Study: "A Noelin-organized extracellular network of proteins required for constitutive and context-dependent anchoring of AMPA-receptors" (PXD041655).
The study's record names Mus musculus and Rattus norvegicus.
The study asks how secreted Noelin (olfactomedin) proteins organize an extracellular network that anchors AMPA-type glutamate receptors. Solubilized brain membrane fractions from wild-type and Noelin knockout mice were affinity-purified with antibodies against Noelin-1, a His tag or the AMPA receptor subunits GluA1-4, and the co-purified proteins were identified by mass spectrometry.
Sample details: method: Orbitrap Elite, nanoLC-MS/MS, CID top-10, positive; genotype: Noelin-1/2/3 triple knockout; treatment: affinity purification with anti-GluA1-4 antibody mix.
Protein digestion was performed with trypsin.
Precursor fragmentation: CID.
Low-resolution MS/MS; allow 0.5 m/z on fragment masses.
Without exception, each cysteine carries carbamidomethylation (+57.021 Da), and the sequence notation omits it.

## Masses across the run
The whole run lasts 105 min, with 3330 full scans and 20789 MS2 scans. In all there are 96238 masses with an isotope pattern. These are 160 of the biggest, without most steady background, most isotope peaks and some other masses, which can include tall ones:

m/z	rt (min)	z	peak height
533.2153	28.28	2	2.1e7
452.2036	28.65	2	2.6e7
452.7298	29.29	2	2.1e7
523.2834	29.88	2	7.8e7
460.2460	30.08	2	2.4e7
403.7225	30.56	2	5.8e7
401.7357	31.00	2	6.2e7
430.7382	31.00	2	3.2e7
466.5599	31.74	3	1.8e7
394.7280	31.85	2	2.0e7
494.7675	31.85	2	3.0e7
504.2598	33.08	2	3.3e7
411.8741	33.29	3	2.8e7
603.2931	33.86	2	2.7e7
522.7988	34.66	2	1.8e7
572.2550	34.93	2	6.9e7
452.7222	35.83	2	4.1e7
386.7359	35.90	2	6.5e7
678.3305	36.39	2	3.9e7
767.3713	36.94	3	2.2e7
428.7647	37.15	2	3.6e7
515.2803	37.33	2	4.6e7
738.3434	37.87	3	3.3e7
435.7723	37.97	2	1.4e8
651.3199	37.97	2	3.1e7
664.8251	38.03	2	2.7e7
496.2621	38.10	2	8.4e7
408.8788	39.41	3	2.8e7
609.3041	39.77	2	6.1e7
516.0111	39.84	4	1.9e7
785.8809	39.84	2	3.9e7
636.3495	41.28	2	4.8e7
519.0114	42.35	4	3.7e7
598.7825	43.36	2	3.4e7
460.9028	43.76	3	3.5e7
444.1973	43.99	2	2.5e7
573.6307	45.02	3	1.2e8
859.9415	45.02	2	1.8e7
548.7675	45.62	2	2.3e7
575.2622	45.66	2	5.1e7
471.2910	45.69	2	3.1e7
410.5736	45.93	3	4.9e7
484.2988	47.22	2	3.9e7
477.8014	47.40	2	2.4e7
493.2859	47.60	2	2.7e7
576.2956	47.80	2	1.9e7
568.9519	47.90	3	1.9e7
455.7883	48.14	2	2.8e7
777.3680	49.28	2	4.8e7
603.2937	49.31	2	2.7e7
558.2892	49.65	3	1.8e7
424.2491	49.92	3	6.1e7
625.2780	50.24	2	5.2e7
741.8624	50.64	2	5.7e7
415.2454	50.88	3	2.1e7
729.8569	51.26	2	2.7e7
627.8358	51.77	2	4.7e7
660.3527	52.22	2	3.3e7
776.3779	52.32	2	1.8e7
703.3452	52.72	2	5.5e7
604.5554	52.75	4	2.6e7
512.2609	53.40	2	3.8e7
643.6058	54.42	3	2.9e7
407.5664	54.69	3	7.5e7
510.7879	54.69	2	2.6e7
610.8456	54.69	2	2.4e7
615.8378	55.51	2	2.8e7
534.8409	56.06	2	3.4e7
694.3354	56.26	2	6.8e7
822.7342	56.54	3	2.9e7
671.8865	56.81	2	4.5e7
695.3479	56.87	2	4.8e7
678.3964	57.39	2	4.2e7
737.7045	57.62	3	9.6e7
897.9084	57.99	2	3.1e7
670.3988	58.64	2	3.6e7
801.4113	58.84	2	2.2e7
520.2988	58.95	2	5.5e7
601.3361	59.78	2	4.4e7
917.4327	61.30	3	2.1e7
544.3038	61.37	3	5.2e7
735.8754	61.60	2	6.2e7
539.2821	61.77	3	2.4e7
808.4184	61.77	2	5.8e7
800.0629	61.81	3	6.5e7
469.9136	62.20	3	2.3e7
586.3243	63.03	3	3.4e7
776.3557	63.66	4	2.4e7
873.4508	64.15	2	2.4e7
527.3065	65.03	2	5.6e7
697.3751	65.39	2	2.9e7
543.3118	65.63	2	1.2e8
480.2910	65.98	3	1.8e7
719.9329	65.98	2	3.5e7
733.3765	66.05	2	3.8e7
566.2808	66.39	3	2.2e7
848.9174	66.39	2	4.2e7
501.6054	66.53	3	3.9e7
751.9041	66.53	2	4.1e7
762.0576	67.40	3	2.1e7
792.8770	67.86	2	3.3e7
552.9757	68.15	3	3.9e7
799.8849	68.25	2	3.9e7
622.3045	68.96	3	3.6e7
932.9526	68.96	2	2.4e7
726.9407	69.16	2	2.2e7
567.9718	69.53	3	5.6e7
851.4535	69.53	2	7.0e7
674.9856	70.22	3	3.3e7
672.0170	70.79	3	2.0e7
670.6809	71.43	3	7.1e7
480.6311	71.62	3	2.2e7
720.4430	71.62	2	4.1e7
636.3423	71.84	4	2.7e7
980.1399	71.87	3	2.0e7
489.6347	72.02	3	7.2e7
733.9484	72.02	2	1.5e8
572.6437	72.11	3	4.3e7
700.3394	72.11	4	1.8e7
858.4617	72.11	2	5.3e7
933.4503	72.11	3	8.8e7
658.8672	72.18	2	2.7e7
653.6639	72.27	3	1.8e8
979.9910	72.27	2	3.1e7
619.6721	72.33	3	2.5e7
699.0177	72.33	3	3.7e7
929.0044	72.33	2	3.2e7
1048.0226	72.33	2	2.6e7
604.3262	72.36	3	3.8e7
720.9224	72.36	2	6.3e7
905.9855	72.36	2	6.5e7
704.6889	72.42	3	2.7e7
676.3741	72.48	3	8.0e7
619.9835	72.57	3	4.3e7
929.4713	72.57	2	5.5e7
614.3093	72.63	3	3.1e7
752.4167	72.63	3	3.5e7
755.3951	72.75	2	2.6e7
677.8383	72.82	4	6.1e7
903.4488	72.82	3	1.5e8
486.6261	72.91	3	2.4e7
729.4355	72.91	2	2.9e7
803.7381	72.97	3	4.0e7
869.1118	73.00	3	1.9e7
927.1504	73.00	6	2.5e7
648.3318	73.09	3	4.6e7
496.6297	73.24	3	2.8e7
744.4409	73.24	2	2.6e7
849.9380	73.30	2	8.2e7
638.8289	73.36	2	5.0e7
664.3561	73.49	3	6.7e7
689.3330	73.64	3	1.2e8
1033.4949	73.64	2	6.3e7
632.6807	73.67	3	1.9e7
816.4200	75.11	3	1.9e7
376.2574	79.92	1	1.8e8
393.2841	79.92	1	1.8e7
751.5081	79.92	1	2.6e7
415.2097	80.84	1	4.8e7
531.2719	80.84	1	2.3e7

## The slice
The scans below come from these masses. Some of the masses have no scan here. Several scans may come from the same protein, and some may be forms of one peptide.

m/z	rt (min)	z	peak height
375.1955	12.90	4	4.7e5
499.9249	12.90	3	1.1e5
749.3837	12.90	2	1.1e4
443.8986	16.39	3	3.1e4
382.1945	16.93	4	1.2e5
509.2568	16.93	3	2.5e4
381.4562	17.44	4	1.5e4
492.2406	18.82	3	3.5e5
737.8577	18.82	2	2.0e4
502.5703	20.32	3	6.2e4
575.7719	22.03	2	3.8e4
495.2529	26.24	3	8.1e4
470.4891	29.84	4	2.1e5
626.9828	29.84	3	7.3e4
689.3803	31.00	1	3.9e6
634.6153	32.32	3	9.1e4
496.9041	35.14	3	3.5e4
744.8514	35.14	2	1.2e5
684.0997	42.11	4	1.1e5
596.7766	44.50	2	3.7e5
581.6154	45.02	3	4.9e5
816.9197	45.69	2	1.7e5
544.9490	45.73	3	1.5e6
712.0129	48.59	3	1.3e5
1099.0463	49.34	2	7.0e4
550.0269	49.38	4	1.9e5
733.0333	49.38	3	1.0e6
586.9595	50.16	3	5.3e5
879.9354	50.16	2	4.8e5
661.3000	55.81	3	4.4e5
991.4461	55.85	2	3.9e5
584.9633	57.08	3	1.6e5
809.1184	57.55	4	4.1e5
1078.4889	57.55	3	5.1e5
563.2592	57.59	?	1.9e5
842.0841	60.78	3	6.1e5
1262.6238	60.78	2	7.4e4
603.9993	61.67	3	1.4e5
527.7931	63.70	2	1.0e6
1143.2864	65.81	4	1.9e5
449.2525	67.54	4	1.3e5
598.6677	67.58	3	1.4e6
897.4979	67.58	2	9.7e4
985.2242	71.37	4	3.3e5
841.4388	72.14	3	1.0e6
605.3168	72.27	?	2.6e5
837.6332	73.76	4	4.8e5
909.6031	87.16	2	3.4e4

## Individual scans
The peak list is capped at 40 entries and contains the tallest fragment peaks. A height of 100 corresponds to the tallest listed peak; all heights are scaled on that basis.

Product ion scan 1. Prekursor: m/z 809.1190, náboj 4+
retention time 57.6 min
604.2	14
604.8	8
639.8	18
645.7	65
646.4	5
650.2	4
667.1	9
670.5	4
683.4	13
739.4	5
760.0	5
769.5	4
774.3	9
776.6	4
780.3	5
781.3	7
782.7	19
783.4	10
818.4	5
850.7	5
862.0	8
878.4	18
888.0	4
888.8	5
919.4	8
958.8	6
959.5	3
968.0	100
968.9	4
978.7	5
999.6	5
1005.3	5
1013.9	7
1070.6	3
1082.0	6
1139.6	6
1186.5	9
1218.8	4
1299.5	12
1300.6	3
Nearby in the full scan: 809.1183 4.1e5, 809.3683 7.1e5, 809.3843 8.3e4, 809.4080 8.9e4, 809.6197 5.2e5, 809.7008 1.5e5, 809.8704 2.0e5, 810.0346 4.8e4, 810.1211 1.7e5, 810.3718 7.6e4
ID: EEALQNISADDLPDSASQAAHPQDSAFSYR
Assignment confidence: 99%
Protein: GTPase-activating protein and VPS9 domain-containing protein 1 (Gapvd1, Q6PAR5)
Peak annotations: 968.0: y18(2+); 645.7: y18(3+); 639.8: y11(2+) or y18-18(3+); 604.2: y10(2+); 683.4: y19(3+); 1299.5: b12; 1186.5: b11; 919.4: y17(2+); 862.0: y16(2+); 781.3: b7-17; 1082.0: y20(2+); 1139.6: y21(2+); 818.4: y15(2+); 978.7: b19(2+); 780.3: b7-18; 739.4: y13(2+); 1218.8: y23(2+); 1070.6: y9; 1300.6: b12 13C

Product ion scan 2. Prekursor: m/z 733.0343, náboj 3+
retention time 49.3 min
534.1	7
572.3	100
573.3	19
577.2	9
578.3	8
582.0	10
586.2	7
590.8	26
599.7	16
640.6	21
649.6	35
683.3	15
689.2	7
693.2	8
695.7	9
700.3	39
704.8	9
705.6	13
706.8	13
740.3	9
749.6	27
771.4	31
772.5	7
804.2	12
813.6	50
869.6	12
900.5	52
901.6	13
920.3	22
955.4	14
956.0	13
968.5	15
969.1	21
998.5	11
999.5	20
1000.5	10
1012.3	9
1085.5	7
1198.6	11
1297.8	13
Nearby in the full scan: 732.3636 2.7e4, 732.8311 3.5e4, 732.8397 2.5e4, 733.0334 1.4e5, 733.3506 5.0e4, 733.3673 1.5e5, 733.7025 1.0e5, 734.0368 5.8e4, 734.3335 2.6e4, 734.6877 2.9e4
ID: SSLATMAHAQSLVEAQPNVDK
Assignment confidence: 99%
Protein: 2-oxoglutarate dehydrogenase complex component E1 (Ogdh, Q60597)
Peak annotations: 572.3: y5; 900.5: y8; 813.6: b16(2+); 700.3: y6; 649.6: b13(2+); 771.4: y7; 749.6: b15(2+); 590.8: b12-18(2+); 920.3: y17(2+); 999.5: y9; 573.3: y5 13C; 599.7: b12(2+); 683.3: y6-17; 968.5: b19(2+); 955.4: y18(2+); 901.6: y8 13C; 1297.8: b13; 869.6: y16(2+); 1198.6: b12; 998.5: b10; 1000.5: y9 13C; 1012.3: y19(2+); 704.8: b14-18(2+); 1085.5: b11; 772.5: y7 13C

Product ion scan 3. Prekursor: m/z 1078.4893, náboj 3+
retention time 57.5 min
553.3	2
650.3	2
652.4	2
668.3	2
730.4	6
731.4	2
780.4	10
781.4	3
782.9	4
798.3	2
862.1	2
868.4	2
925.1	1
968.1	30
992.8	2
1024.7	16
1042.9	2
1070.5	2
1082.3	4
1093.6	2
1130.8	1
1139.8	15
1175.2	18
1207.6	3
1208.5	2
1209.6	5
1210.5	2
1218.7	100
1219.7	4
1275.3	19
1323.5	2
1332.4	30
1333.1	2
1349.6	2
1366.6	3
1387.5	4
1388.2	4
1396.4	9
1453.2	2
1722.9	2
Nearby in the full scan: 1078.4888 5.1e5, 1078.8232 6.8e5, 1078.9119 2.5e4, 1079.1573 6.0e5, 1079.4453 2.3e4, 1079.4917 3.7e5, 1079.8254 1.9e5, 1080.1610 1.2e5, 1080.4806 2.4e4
The same neutral mass as scan 1, in a different charge state and at about the same time. The peaks in common include scan 1's y18(2+), y21(2+) and y23(2+).
ID: EEALQNISADDLPDSASQAAHPQDSAFSYR
Assignment confidence: 99%
Protein: GTPase-activating protein and VPS9 domain-containing protein 1 (Gapvd1, Q6PAR5)
Peak annotations: 1218.7: y23(2+); 968.1: y18(2+); 1332.4: y25(2+); 1275.3: y24(2+); 1175.2: y22(2+); 1024.7: y19(2+); 1139.8: y21(2+); 780.4: b7-18; 1396.4: y26(2+) or b27-18(2+); 730.4: y6; 1209.6: y23-18(2+); 782.9: y14(2+); 1207.6: y10; 668.3: b6-17; 868.4: b8-17; 1208.5: y10 13C; 992.8: y28(3+); 1349.6: y12; 731.4: y6 13C; 1722.9: y16

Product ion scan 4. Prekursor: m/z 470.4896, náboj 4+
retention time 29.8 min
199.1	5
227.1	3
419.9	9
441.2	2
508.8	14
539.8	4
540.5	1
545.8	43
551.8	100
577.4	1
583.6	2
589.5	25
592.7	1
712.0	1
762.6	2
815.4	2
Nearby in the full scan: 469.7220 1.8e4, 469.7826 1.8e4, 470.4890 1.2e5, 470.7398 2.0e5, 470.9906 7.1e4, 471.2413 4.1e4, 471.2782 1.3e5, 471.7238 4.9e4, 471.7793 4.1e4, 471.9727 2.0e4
ID: LLETTDRPDGHQNNLR
Assignment confidence: 90%
Protein: Importin subunit beta-1 (Kpnb1, P70168)
Peak annotations: 551.8: y14(3+); 545.8: y14-18(3+); 589.5: y15(3+); 508.8: y13(3+); 419.9: y7(2+); 199.1: a2; 227.1: b2

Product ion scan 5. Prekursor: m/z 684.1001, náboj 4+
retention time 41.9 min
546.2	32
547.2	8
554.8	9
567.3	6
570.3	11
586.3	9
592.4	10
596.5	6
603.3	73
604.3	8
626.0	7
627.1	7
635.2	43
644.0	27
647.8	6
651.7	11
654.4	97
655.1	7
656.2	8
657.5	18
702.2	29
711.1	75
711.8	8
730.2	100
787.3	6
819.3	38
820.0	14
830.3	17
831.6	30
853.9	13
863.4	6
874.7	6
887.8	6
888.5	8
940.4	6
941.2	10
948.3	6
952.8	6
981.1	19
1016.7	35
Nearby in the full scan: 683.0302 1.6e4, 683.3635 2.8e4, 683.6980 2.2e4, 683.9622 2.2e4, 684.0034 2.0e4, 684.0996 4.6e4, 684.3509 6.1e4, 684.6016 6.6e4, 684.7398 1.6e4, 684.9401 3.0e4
ID: VHYARPSHPPPDPPILEGAVGGNEAR
Assignment confidence: 90%
Protein: GTPase-activating protein and VPS9 domain-containing protein 1 (Gapvd1, Q6PAR5)
Peak annotations: 730.2: b21(3+); 654.4: b18(3+); 711.1: b20(3+); 603.3: y6; 1016.7: b19(2+); 546.2: y5; 831.6: b15(2+); 702.2: y7; 981.1: b18(2+); 830.3: y9; 853.9: b25(3+); 592.4: b16(3+); 554.8: b15(3+); 604.3: y6 13C; 547.2: y5 13C; 948.3: b8

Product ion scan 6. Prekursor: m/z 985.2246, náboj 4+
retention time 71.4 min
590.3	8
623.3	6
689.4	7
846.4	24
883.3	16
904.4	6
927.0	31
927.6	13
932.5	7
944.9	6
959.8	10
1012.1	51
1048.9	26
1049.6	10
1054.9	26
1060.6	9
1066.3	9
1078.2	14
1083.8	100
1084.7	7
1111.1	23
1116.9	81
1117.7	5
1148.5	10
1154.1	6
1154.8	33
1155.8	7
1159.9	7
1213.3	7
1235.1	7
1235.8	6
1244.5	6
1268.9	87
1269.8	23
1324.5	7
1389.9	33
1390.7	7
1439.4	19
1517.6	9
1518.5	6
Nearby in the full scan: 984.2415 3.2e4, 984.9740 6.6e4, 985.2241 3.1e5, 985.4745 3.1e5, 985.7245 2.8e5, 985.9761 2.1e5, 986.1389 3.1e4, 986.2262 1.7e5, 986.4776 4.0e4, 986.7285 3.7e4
ID: YAELLVSQGVVNQPEYEEEISKYDKICEEAFTR selected as M+1
Assignment confidence: 85%
Lower-ranked matches: none of these (confidence 15%)
Protein: 2-oxoglutarate dehydrogenase complex component E1 (Ogdh, Q60597)
Peak annotations: 1083.8: y27(3+); 1268.9: y20(2+); 1116.9: y28(3+); 1012.1: y25(3+); 1389.9: y22(2+); 927.0: y22(3+); 1054.9: y26(3+); 846.4: y20(3+); 1439.4: y23(2+); 1517.6: y25(2+); 1060.6: b10; 590.3: b5; 1235.1: y31(3+); 689.4: b6; 623.3: y5; 904.4: b8

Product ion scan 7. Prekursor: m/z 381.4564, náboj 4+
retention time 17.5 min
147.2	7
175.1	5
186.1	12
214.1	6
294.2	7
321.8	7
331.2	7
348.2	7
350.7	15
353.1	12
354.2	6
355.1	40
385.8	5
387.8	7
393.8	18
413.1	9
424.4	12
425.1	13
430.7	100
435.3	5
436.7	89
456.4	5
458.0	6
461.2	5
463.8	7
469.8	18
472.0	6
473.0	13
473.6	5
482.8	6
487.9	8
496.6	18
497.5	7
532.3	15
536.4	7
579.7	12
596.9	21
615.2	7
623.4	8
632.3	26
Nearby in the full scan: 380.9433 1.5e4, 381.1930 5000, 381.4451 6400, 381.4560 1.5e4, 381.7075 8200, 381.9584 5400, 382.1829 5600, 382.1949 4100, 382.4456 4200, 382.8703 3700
ID: RHASERPSAAEAIK
Assignment confidence: 99%
Protein: Kinase non-catalytic C-lobe domain-containing protein 1 (Kndc1, Q0KK55)
Peak annotations: 632.3: b12(2+); 596.9: b11(2+); 496.6: b9(2+); 393.8: y8(2+); 532.3: b10(2+); 579.7: y11(2+); 487.9: b9-18(2+); 348.2: b3-17; 331.2: y3; 536.4: y10(2+); 147.2: y1; 615.2: y12(2+); 294.2: b2; 472.0: y9(2+); 435.3: b4-17; 461.2: b8(2+)

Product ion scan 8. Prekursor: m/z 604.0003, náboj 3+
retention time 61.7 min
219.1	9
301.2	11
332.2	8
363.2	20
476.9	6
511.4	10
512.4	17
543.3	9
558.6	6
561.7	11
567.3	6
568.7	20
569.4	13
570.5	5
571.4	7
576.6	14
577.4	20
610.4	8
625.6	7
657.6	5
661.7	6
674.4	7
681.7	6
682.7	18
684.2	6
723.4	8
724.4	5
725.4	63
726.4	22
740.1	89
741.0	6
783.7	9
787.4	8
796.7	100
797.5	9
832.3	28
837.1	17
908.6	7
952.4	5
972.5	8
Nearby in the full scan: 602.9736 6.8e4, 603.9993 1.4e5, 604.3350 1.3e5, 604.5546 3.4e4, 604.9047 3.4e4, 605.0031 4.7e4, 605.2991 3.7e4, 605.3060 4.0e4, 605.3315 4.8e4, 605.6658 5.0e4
ID: M[Oxidation]ALDNLLANLPQAKPGK
Assignment confidence: 99%
Protein: GTPase-activating protein and VPS9 domain-containing protein 1 (Gapvd1, Q6PAR5)
Peak annotations: 796.7: y15(2+); 740.1: y14(2+); 725.4: y7; 832.3: y16(2+) or b16(2+); 726.4: y7 13C; 363.2: y7(2+); 568.7: y11(2+); 682.7: y13(2+) or b13-18(2+); 512.4: y10(2+); 301.2: y3; 219.1: b2; 543.3: b10(2+) or b5-18; 332.2: b3; 972.5: b9; 610.4: y6-18; 787.4: b7; 674.4: b6; 625.6: y12(2+); 476.9: y9(2+)

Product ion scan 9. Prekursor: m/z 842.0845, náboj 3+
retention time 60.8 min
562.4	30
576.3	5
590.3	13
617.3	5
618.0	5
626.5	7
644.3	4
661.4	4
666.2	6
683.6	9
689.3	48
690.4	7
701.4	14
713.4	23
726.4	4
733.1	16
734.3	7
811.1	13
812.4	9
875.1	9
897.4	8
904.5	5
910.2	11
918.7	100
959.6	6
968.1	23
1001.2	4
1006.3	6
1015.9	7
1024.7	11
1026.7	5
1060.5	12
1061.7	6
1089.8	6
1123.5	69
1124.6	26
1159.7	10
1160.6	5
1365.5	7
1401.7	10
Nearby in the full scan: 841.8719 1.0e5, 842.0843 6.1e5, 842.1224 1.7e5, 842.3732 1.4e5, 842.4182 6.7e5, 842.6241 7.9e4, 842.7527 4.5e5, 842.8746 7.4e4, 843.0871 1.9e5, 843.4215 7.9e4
ID: YAELLVSQGVVNQPEYEEEISK
Assignment confidence: 99%
Protein: 2-oxoglutarate dehydrogenase complex component E1 (Ogdh, Q60597)
Peak annotations: 918.7: y16(2+); 1123.5: y9; 689.3: b6; 562.4: y9(2+); 1124.6: y9 13C; 968.1: y17(2+); 733.1: y12(2+); 701.4: b13(2+); 590.3: b5; 811.1: y14(2+); 1060.5: b10; 1024.7: y18(2+); 1159.7: b11; 1401.7: b13; 875.1: y15(2+); 683.6: y11(2+); 897.4: y7; 1365.5: y11; 626.5: y10(2+); 690.4: b6 13C; 1061.7: b10 13C; 1160.6: b11 13C; 904.5: b8; 661.4: a6

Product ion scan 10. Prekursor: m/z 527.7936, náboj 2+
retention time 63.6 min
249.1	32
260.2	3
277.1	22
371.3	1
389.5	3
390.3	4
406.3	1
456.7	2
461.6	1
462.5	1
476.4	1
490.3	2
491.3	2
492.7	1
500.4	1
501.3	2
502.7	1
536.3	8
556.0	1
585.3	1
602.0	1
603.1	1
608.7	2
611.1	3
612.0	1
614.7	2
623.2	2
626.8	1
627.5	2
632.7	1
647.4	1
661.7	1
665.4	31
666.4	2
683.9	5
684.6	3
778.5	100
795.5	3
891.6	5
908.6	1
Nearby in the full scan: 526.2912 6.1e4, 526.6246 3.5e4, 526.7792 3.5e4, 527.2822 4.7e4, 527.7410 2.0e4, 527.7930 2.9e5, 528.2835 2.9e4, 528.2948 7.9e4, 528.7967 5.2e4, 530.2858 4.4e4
ID: YLIEFELK
Assignment confidence: 99%
Protein: GTPase-activating protein and VPS9 domain-containing protein 1 (Gapvd1, Q6PAR5)
Peak annotations: 778.5: y6; 249.1: a2; 665.4: y5; 277.1: b2; 536.3: y4; 891.6: y7; 390.3: b3; 795.5: b6; 491.3: a4; 666.4: b5

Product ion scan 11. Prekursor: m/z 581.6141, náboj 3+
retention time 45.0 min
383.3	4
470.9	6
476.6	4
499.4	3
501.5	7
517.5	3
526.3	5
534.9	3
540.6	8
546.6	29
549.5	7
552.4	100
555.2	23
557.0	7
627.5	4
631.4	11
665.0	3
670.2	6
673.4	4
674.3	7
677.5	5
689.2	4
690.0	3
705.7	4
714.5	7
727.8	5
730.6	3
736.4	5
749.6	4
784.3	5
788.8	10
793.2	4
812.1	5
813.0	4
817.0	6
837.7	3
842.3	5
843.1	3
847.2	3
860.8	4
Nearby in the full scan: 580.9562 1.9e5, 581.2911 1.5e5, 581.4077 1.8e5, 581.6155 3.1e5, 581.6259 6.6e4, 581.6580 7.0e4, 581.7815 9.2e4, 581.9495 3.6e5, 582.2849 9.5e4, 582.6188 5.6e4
ID: no confident match

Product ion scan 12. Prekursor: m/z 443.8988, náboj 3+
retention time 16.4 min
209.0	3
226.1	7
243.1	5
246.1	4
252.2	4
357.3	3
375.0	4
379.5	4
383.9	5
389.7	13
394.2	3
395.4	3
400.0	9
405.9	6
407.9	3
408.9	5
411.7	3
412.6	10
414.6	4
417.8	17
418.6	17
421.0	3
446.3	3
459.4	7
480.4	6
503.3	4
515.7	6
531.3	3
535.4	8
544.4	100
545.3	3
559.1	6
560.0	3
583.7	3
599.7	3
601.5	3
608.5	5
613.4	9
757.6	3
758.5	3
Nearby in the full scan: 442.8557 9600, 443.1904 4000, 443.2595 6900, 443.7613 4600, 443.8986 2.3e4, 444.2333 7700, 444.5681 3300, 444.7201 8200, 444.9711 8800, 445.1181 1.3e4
ID: NQGLREEAERK
Assignment confidence: 99%
Protein: Huntingtin-interacting protein 1-related protein (Hip1r, Q9JKY5)
Peak annotations: 544.4: y9(2+); 400.0: y10-18(3+); 226.1: b2-17; 459.4: y7(2+); 608.5: y10(2+); 243.1: b2; 503.3: y4

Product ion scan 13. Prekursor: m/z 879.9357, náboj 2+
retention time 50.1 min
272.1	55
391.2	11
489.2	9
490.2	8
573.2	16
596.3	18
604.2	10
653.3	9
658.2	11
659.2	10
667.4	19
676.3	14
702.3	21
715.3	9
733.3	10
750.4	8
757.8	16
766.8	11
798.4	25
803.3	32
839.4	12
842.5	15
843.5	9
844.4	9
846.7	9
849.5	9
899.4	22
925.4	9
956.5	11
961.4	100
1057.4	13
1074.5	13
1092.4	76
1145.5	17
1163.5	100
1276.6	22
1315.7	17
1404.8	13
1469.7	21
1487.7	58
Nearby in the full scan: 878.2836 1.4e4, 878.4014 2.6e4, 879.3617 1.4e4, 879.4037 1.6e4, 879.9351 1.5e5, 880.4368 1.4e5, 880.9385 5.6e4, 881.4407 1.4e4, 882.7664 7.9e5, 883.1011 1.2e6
ID: LLQQLAMTGTEEGDPR
Assignment confidence: 99%
Protein: GTPase-activating protein and VPS9 domain-containing protein 1 (Gapvd1, Q6PAR5)
Peak annotations: 1163.5: y11; 961.4: y9; 1092.4: y10; 1487.7: b14; 272.1: y2; 803.3: y7; 798.4: b7; 899.4: b8; 1276.6: y12; 702.3: y6; 1469.7: b14-18; 667.4: b6; 596.3: b5; 1145.5: y11-18; 1315.7: b12; 573.2: y5; 757.8: y14-18(2+); 1404.8: y13; 1057.4: b10; 1074.5: y10-18; 956.5: b9; 766.8: y14(2+)

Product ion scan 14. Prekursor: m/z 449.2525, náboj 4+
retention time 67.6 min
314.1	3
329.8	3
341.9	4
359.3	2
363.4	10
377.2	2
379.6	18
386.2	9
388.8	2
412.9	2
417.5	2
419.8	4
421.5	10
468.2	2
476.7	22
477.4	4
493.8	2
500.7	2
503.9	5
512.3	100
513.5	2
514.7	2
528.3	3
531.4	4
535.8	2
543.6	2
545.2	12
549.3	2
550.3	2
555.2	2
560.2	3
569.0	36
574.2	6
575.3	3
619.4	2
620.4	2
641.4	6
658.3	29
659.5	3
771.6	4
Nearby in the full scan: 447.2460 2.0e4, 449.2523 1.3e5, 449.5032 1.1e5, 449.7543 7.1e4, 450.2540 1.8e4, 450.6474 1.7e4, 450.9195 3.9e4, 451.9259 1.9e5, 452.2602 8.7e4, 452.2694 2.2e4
Relative to scan 8, this peptide measures about 16.00 Da lighter. Shared peaks include scan 8's y7(2+), y9(2+), y10(2+) and y11(2+). Shifted by that mass: scan 8's b6 to 658.3, b7 to 771.6.
ID: MALDNLLANLPQAKPGK
Assignment confidence: 99%
Protein: GTPase-activating protein and VPS9 domain-containing protein 1 (Gapvd1, Q6PAR5)
Peak annotations: 512.3: y10(2+); 569.0: y11(2+); 658.3: b6; 476.7: y9(2+); 379.6: y11(3+); 545.2: b5; 363.4: y7(2+); 386.2: b7(2+); 419.8: y8(2+); 771.6: b7; 659.5: b6 13C

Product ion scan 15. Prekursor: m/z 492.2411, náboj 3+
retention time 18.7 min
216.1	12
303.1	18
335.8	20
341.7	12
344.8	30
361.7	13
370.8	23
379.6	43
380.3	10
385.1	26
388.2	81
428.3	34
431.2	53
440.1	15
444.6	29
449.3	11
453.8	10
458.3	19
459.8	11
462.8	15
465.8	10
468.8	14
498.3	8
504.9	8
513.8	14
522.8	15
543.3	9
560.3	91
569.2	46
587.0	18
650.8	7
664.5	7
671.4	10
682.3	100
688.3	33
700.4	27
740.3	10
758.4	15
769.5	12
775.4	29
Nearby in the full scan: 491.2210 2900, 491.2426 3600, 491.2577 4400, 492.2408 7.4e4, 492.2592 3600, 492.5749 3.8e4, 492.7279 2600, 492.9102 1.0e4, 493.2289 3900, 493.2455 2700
ID: EKEEALSQEQQR
Assignment confidence: 99%
Protein: Huntingtin-interacting protein 1-related protein (Hip1r, Q9JKY5)
Peak annotations: 682.3: b6-18; 560.3: y4; 388.2: y6(2+); 431.2: y3; 569.2: b5-18; 688.3: y5; 344.8: y5(2+); 444.6: y7(2+); 775.4: y6; 700.4: b6; 458.3: b8(2+); 587.0: b10(2+); 303.1: y2; 758.4: y6-17; 522.8: b9(2+); 513.8: b9-18(2+); 216.1: y3(2+); 341.7: b6-18(2+); 449.3: b8-18(2+) or y11(3+); 498.3: b4-18; 650.8: b11(2+); 664.5: y11-18(2+)

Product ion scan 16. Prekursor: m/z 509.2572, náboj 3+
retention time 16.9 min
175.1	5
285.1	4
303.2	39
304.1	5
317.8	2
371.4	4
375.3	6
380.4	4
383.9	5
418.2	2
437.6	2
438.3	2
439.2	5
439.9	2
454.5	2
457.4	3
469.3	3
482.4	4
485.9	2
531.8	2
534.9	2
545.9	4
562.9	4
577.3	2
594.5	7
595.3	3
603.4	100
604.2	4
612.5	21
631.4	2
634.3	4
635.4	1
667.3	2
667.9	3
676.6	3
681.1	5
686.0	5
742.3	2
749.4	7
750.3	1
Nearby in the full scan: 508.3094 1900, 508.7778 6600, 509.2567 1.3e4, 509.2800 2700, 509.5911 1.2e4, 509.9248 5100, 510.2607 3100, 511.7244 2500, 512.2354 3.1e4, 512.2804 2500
ID: [Formyl]-HHVLHDQNVDKR
Assignment confidence: 85%
Lower-ranked matches: none of these (confidence 15%)
Protein: 2-oxoglutarate dehydrogenase complex component E1 (Ogdh, Q60597)
Peak annotations: 603.4: b10-18(2+) or y10-18(2+); 303.2: y2 or b2; 612.5: y10(2+) or b10(2+); 749.4: b6-18; 681.1: y11(2+); 175.1: y1; 634.3: b5-18; 380.4: y6(2+); 562.9: y9(2+); 631.4: y5; 635.4: b5-18 13C; 750.3: b6-18 13C

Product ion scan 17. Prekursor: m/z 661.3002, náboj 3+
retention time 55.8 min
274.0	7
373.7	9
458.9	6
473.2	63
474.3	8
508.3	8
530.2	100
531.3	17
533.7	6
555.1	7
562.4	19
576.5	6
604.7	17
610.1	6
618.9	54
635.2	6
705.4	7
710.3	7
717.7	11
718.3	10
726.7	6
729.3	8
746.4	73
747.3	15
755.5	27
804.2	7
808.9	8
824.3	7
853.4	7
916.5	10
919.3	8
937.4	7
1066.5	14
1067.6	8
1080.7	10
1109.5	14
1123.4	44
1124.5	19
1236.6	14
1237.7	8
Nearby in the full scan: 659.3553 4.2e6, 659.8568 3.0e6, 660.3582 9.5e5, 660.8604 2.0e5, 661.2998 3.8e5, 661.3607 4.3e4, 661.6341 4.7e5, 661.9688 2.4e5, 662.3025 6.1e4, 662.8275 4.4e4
ID: FSLCSDNLEGISEGPSNR
Assignment confidence: 99%
Protein: GTPase-activating protein and VPS9 domain-containing protein 1 (Gapvd1, Q6PAR5)
Peak annotations: 530.2: y5; 746.4: y7; 473.2: y4; 618.9: b11(2+); 1123.4: b10; 755.5: b14(2+); 562.4: b10(2+); 1124.5: b10 13C; 531.3: y5 13C; 747.3: y7 13C; 1236.6: b11; 1066.5: b9; 916.5: y9; 373.7: y7(2+); 474.3: y4 13C; 508.3: b4; 1237.7: b11 13C; 1067.6: b9 13C; 808.9: y15-18(2+); 937.4: b8; 824.3: b7; 710.3: b6; 533.7: b9(2+); 726.7: b13(2+); 458.9: y9(2+)

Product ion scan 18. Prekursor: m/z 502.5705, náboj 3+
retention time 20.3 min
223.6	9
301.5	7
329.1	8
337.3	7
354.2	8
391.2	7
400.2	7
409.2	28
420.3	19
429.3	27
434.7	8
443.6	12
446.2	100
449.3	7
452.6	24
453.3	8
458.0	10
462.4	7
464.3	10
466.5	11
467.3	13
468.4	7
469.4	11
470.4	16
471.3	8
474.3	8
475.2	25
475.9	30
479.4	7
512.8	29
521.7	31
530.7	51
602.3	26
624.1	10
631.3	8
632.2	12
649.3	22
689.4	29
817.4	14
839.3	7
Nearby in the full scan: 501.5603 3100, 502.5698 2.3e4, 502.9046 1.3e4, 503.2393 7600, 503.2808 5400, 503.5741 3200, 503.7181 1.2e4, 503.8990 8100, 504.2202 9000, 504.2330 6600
ID: GKDSTCPASVGPSSR
Assignment confidence: 90%
Protein: BTB/POZ domain-containing protein 8 (Btbd8, D3YUB6)
Peak annotations: 446.2: y4; 530.7: b11(2+); 521.7: b11-18(2+); 689.4: y7; 409.2: b8(2+); 429.3: y9(2+) or y4-17; 602.3: y6; 452.6: b9(2+); 649.3: b6; 420.3: y9-18(2+); 817.4: b8; 632.2: b6-17; 223.6: y4(2+); 631.3: b6-18; 400.2: b8-18(2+)

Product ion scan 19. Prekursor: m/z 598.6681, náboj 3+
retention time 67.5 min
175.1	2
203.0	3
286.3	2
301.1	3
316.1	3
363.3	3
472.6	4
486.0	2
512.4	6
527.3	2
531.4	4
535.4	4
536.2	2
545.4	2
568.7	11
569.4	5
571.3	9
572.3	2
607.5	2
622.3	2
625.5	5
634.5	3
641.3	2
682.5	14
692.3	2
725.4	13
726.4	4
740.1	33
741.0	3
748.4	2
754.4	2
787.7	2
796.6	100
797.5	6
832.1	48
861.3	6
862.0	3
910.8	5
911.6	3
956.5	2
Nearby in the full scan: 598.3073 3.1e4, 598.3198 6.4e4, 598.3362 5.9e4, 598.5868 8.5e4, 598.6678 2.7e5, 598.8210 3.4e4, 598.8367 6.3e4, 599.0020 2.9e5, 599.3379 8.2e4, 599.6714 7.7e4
Same neutral mass as scan 14, in a different charge state and at about the same time. Recurring here: that scan's b5, y7(2+), y10(2+) and y11(2+).
ID: MALDNLLANLPQAKPGK
Assignment confidence: 99%
Protein: GTPase-activating protein and VPS9 domain-containing protein 1 (Gapvd1, Q6PAR5)
Peak annotations: 796.6: y15(2+); 832.1: y16(2+); 740.1: y14(2+); 682.5: y13(2+); 725.4: y7; 568.7: y11(2+); 512.4: y10(2+); 625.5: y12(2+); 726.4: y7 13C; 535.4: b10(2+); 203.0: b2; 363.3: y7(2+); 301.1: y3; 316.1: b3; 545.4: b5; 956.5: b9

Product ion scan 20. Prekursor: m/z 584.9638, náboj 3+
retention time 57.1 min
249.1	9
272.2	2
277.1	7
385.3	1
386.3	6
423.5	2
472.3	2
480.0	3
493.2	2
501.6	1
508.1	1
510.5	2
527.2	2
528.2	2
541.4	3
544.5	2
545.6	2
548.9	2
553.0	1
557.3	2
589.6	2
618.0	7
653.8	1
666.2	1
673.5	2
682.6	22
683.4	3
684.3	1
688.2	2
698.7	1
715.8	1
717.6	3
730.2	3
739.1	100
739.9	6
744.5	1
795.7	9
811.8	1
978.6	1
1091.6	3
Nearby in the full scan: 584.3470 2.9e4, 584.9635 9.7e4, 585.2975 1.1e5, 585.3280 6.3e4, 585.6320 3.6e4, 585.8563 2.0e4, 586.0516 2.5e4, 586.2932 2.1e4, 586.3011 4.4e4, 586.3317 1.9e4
ID: YLIEFELKESDNPR
Assignment confidence: 99%
Protein: GTPase-activating protein and VPS9 domain-containing protein 1 (Gapvd1, Q6PAR5)
Peak annotations: 739.1: y12(2+); 682.6: y11(2+); 249.1: a2; 795.7: y13(2+); 277.1: b2; 386.3: y3; 717.6: y6; 480.0: y8(2+); 493.2: y12(3+)

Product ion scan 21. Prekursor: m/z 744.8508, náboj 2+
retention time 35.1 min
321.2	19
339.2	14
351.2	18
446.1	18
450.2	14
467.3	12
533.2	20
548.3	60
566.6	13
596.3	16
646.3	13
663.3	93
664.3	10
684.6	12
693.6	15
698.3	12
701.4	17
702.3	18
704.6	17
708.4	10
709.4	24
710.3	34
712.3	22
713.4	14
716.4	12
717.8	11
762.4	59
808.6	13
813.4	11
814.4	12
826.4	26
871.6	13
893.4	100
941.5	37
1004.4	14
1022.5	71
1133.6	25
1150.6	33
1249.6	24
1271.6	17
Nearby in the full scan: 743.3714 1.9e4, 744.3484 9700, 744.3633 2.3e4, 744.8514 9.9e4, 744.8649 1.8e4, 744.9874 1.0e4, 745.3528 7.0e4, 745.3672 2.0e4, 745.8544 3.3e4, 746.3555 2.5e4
ID: [Gln->pyro-Glu]-QKVQEMVDSNEAK
Assignment confidence: 99%
Protein: GTPase-activating protein and VPS9 domain-containing protein 1 (Gapvd1, Q6PAR5)
Peak annotations: 893.4: y8; 663.3: y6; 1022.5: y9; 548.3: y5; 762.4: y7; 941.5: b8; 710.3: b6-17; 1150.6: y10; 826.4: b7; 1133.6: y10-17; 709.4: b6-18; 1249.6: y11; 321.2: b3-18; 1271.6: b11; 596.3: b5; 339.2: b3; 1004.4: y9-18; 450.2: b4-17; 646.3: y6-17; 467.3: b4; 664.3: y6 13C

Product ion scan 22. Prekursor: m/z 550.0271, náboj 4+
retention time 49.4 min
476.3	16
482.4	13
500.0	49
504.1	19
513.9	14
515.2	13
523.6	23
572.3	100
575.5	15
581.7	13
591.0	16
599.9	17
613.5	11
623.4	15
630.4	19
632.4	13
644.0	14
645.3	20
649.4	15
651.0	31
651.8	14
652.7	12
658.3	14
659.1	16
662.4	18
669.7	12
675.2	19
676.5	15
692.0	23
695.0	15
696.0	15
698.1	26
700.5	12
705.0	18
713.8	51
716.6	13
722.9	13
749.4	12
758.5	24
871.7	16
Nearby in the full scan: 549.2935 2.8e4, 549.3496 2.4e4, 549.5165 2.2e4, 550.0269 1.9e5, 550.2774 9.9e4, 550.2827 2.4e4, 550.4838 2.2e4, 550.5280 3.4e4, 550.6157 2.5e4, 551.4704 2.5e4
The same neutral mass as scan 2, at another charge and at about the same time. Shared peaks include that scan's b12(2+), b13(2+), b15(2+) and y5.
ID: SSLATMAHAQSLVEAQPNVDK
Assignment confidence: 99%
Protein: 2-oxoglutarate dehydrogenase complex component E1 (Ogdh, Q60597)
Peak annotations: 572.3: y5; 713.8: b14(2+); 500.0: b10(2+); 662.4: b7; 599.9: b12(2+); 649.4: b13(2+); 749.4: b15(2+)

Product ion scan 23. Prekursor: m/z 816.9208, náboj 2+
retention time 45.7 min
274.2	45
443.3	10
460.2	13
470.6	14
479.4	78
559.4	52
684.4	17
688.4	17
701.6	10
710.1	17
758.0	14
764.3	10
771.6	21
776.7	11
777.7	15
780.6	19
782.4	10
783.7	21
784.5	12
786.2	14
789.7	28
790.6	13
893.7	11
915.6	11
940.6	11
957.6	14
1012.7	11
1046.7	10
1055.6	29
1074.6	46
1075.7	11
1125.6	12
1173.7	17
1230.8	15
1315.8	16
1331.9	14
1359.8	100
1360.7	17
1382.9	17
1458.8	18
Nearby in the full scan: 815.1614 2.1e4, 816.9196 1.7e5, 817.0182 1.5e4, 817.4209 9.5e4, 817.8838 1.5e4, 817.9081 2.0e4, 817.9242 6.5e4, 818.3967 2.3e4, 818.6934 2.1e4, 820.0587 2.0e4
ID: TLSCVDRLEVGEVR
Assignment confidence: 99%
Protein: GTPase-activating protein and VPS9 domain-containing protein 1 (Gapvd1, Q6PAR5)
Peak annotations: 1359.8: b12; 479.4: y8(2+); 559.4: y5; 1074.6: b9; 274.2: a3 or y2; 1055.6: y9-17; 1458.8: b13; 688.4: y6; 1360.7: b12 13C; 1173.7: b10; 710.1: y12(2+); 1230.8: b11; 1331.9: y11; 957.6: y8; 460.2: y4; 940.6: y8-17; 1075.7: b9 13C; 443.3: y4-17

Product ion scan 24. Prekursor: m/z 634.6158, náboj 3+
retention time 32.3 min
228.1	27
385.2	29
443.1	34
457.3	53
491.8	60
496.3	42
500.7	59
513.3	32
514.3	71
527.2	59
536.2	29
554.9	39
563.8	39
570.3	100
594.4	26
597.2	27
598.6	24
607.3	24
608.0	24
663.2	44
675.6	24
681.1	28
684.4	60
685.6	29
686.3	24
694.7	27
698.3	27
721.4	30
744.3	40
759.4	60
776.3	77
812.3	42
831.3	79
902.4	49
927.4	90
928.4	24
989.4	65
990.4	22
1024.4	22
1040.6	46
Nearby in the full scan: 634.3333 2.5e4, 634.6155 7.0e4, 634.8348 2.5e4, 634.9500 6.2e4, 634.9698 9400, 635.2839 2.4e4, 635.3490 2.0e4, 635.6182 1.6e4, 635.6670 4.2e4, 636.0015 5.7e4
ID: [Gln->pyro-Glu]-QGGGDHQIHSASDDEIPR
Assignment confidence: 99%
Protein: BTB/POZ domain-containing protein 8 (Btbd8, D3YUB6)
Peak annotations: 831.3: y7; 776.3: b8; 514.3: y4; 989.4: y9; 491.8: b10-18(2+); 684.4: y12(2+); 759.4: b15(2+); 500.7: b10(2+); 457.3: b9(2+); 902.4: y8; 663.2: b7; 744.3: y6; 563.8: y10(2+); 536.2: b11(2+); 385.2: y3; 694.7: b14(2+); 686.3: b14-17(2+) or b14-18(2+); 990.4: y9 13C

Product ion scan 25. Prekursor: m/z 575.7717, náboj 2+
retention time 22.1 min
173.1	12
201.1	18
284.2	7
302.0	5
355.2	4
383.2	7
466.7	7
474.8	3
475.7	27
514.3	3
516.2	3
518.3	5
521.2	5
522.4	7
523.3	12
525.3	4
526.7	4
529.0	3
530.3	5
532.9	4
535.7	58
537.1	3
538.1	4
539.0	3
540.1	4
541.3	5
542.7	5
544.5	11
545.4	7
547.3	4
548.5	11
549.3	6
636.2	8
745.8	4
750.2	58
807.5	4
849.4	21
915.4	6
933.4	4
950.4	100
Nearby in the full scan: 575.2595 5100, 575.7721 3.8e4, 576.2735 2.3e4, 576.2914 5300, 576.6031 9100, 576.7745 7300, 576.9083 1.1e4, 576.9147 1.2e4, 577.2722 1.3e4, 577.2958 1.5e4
ID: not identified

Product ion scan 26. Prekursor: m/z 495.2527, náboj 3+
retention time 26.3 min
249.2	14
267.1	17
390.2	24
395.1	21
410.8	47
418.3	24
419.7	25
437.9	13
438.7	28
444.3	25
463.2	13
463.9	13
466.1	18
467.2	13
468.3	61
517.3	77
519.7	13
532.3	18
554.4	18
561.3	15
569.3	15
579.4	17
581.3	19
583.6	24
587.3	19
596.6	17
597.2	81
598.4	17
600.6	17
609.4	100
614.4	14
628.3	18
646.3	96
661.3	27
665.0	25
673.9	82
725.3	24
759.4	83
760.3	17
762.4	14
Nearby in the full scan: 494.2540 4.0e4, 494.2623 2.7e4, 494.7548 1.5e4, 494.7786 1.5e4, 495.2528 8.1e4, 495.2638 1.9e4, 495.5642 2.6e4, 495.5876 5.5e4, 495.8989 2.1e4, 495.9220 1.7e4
ID: HESSGVKLEVNER
Assignment confidence: 99%
Protein: Huntingtin-interacting protein 1-related protein (Hip1r, Q9JKY5)
Peak annotations: 609.4: y11(2+); 646.3: y5; 759.4: y6; 673.9: y12(2+); 597.2: b6; 517.3: y4; 410.8: b8-18(2+); 444.3: y7(2+); 419.7: b8(2+); 725.3: b7; 418.3: y3; 628.3: y5-18; 598.4: b6 13C; 760.3: y6 13C; 267.1: b2

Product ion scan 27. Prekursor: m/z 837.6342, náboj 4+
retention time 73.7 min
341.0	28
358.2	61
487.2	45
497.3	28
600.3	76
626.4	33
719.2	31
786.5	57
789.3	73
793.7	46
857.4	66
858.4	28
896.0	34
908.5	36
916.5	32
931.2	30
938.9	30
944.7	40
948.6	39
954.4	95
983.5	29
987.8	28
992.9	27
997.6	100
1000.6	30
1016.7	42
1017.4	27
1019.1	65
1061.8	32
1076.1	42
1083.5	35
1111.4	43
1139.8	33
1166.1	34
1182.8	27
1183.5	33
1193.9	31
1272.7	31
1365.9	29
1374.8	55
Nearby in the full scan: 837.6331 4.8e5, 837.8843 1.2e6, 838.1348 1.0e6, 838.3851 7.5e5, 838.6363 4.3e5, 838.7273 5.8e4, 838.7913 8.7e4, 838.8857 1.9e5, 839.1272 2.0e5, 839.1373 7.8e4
ID: SAPVAAEPFLSGTSSNYVEEMYCAWLENPK
Assignment confidence: 90%
Protein: 2-oxoglutarate dehydrogenase complex component E1 (Ogdh, Q60597)
Peak annotations: 954.4: b19(2+); 600.3: y5; 857.4: y7; 1019.1: b20(2+); 358.2: y3; 786.5: y6; 1374.8: b25(2+); 487.2: y4; 1111.4: y18(2+); 1016.7: y16(2+); 1166.1: b22(2+); 1183.5: y20(2+); 1139.8: y19(2+); 626.4: b7; 916.5: y14(2+); 1272.7: b24-18(2+); 1365.9: b25-18(2+); 983.5: b10; 497.3: b6; 858.4: y7 13C; 1017.4: y8

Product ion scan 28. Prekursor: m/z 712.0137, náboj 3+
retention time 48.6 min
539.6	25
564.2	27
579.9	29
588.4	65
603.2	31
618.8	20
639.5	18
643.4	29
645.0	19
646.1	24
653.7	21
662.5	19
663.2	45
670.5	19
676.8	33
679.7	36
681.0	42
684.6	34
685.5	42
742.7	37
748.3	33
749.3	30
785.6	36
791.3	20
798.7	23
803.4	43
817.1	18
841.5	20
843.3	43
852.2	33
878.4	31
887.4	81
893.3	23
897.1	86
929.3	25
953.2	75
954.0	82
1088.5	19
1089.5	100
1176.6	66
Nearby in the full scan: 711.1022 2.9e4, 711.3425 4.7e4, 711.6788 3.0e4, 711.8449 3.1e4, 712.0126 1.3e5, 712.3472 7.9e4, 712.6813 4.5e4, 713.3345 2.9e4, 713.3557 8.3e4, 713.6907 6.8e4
ID: STTAPAPESSPGFLQVSNDTK
Assignment confidence: 90%
Protein: Kinase non-catalytic C-lobe domain-containing protein 1 (Kndc1, Q0KK55)
Peak annotations: 887.4: y17(2+); 663.2: y6; 803.4: y15(2+); 603.2: y11(2+); 564.2: y5; 929.3: b10; 791.3: y7

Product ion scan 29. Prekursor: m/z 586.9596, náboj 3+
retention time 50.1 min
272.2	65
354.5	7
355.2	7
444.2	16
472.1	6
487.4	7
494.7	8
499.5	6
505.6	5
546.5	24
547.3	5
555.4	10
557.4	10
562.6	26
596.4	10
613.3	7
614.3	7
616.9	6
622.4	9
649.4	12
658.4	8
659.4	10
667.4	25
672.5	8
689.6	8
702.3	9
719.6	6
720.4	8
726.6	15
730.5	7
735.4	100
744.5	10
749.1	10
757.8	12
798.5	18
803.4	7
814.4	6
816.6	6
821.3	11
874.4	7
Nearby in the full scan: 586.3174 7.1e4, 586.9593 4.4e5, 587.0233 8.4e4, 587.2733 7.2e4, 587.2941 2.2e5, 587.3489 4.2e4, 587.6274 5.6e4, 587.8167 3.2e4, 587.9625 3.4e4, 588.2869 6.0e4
Same neutral mass as scan 13, in a different charge state and at about the same time. The peaks in common include that scan's b5, b6, b7, y2, y6 and y7.
ID: LLQQLAMTGTEEGDPR
Assignment confidence: 99%
Protein: GTPase-activating protein and VPS9 domain-containing protein 1 (Gapvd1, Q6PAR5)
Peak annotations: 735.4: b14-18(2+); 272.2: y2; 667.4: b6; 798.5: b7; 444.2: y4; 757.8: y14-18(2+); 649.4: b6-18 or b12-18(2+); 744.5: b14(2+); 596.4: b5; 702.3: y6; 658.4: b12(2+); 803.4: y7; 355.2: b3; 814.4: y15-18(2+)

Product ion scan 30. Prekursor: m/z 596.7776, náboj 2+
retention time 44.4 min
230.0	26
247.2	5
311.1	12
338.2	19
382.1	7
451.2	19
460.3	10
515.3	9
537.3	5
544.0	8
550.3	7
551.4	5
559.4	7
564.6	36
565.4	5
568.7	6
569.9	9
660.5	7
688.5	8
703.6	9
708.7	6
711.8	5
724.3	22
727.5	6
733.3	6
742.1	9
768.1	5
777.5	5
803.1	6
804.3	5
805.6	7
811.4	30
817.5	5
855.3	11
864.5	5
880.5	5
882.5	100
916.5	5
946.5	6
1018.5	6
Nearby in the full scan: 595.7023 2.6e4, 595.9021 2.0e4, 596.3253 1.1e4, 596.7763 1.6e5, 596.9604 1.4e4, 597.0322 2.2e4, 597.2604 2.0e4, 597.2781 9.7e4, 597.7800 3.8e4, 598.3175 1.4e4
ID: N[Deamidated]MEEEVAITR
Assignment confidence: 75%
Lower-ranked matches: none of these (confidence 25%)
Protein: 2-oxoglutarate dehydrogenase complex component E1 (Ogdh, Q60597), if the peptide is right
Peak annotations: 230.0: b2-17; 460.3: y4; 688.5: y6; 559.4: y5; 1018.5: b9; 733.3: b6; 946.5: y8; 817.5: y7; 247.2: b2

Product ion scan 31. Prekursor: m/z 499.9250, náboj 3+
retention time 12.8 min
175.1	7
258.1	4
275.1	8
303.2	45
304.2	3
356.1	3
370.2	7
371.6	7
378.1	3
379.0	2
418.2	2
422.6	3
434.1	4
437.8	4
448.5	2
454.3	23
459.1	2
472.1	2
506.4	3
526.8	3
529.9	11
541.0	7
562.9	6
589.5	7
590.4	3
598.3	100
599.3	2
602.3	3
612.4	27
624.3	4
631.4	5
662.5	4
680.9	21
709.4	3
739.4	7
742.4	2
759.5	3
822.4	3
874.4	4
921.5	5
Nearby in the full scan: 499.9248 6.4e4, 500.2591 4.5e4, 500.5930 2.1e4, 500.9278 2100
Relative to scan 16, this peptide measures about 28.00 Da lighter. Shared peaks include scan 16's y1, y5, y9(2+) and y11(2+).
ID: HHVLHDQNVDKR
Assignment confidence: 99%
Protein: 2-oxoglutarate dehydrogenase complex component E1 (Ogdh, Q60597)
Peak annotations: 598.3: b10(2+); 303.2: y2; 612.4: y10(2+); 454.3: y11(3+); 680.9: y11(2+); 275.1: b2; 541.0: b9(2+); 175.1: y1; 370.2: b6(2+); 739.4: b6; 562.9: y9(2+); 631.4: y5; 434.1: b7(2+); 662.5: b11(2+); 437.8: y7(2+); 874.4: y7; 624.3: b5; 759.5: y6; 506.4: y8(2+); 418.2: y3; 742.4: y6-17

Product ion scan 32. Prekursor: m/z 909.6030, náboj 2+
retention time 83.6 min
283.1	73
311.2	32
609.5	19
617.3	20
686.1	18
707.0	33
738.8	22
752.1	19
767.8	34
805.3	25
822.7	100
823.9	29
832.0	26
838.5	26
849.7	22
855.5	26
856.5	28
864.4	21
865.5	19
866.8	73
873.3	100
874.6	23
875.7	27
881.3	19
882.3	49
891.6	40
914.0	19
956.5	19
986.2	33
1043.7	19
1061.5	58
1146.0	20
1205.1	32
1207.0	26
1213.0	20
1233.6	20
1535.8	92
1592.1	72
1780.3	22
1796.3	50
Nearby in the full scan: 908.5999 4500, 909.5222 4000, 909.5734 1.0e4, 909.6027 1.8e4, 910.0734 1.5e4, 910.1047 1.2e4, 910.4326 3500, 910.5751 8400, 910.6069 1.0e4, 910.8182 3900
ID: unassigned

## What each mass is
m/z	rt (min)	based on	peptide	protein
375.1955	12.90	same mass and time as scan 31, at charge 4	HHVLHDQNVDKR	Ogdh
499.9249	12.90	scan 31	HHVLHDQNVDKR	Ogdh
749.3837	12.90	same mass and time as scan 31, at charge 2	HHVLHDQNVDKR	Ogdh
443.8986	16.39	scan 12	NQGLREEAERK	Hip1r
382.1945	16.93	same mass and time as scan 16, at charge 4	[Formyl]-HHVLHDQNVDKR	Ogdh
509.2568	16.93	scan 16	[Formyl]-HHVLHDQNVDKR	Ogdh
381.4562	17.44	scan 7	RHASERPSAAEAIK	Kndc1
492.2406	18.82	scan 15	EKEEALSQEQQR	Hip1r
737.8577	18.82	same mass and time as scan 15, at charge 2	EKEEALSQEQQR	Hip1r
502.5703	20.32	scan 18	GKDSTCPASVGPSSR	Btbd8
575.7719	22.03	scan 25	not assigned	-
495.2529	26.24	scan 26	HESSGVKLEVNER	Hip1r
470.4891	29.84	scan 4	LLETTDRPDGHQNNLR	Kpnb1
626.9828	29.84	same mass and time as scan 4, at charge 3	LLETTDRPDGHQNNLR	Kpnb1
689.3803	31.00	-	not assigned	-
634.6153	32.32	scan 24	[Gln->pyro-Glu]-QGGGDHQIHSASDDEIPR	Btbd8
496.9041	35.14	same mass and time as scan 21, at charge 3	[Gln->pyro-Glu]-QKVQEMVDSNEAK	Gapvd1
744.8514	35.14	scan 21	[Gln->pyro-Glu]-QKVQEMVDSNEAK	Gapvd1
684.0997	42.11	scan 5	VHYARPSHPPPDPPILEGAVGGNEAR	Gapvd1
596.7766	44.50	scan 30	N[Deamidated]MEEEVAITR (uncertain)	Ogdh, if the peptide is right
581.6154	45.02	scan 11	not assigned	-
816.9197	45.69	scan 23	TLSCVDRLEVGEVR	Gapvd1
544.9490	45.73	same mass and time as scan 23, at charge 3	TLSCVDRLEVGEVR	Gapvd1
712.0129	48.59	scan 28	STTAPAPESSPGFLQVSNDTK	Kndc1
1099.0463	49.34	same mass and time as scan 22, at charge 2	SSLATMAHAQSLVEAQPNVDK	Ogdh
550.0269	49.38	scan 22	SSLATMAHAQSLVEAQPNVDK	Ogdh
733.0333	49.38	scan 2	SSLATMAHAQSLVEAQPNVDK	Ogdh
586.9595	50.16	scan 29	LLQQLAMTGTEEGDPR	Gapvd1
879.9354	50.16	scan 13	LLQQLAMTGTEEGDPR	Gapvd1
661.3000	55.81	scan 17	FSLCSDNLEGISEGPSNR	Gapvd1
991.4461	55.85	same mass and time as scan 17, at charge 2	FSLCSDNLEGISEGPSNR	Gapvd1
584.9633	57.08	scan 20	YLIEFELKESDNPR	Gapvd1
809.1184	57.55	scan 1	EEALQNISADDLPDSASQAAHPQDSAFSYR	Gapvd1
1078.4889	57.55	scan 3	EEALQNISADDLPDSASQAAHPQDSAFSYR	Gapvd1
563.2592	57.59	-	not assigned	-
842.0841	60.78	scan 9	YAELLVSQGVVNQPEYEEEISK	Ogdh
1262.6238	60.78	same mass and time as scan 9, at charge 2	YAELLVSQGVVNQPEYEEEISK	Ogdh
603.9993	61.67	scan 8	M[Oxidation]ALDNLLANLPQAKPGK	Gapvd1
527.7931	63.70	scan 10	YLIEFELK	Gapvd1
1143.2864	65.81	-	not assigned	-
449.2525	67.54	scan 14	MALDNLLANLPQAKPGK	Gapvd1
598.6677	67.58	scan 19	MALDNLLANLPQAKPGK	Gapvd1
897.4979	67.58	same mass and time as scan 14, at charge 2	MALDNLLANLPQAKPGK	Gapvd1
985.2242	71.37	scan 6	YAELLVSQGVVNQPEYEEEISKYDKICEEAFTR selected as M+1	Ogdh
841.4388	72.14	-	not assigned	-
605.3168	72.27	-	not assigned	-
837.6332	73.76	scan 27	SAPVAAEPFLSGTSSNYVEEMYCAWLENPK	Ogdh
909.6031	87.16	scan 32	not assigned	-

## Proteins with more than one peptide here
- Scans 1, 3, 5, 8, 10, 13, 14, 17, 19, 20, 21, 23 and 29: 9 peptides of GTPase-activating protein and VPS9 domain-containing protein 1 (Gapvd1, Q6PAR5). These scans cover residues 155-168, 245-257, 290-303, 347-362, 435-451, 565-582, 845-870 and 1069-1098 of its 1458 residues.
- Scans 2, 6, 9, 16, 22, 27 and 31: 5 peptides of 2-oxoglutarate dehydrogenase complex component E1 (Ogdh, Q60597). These scans cover residues 41-70, 102-122, 540-572 and 687-698 of its 1023 residues. Scan 30 may belong here too.
- Scans 7 and 28: 2 peptides of Kinase non-catalytic C-lobe domain-containing protein 1 (Kndc1, Q0KK55). These scans cover residues 577-590 and 637-657 of its 1742 residues.
- Scans 12, 15 and 26: 3 peptides of Huntingtin-interacting protein 1-related protein (Hip1r, Q9JKY5). These scans cover residues 429-439, 579-590 and 810-822 of its 1068 residues.
- Scans 18 and 24: 2 peptides of BTB/POZ domain-containing protein 8 (Btbd8, D3YUB6). These scans cover residues 704-718 and 1286-1303 of its 1751 residues.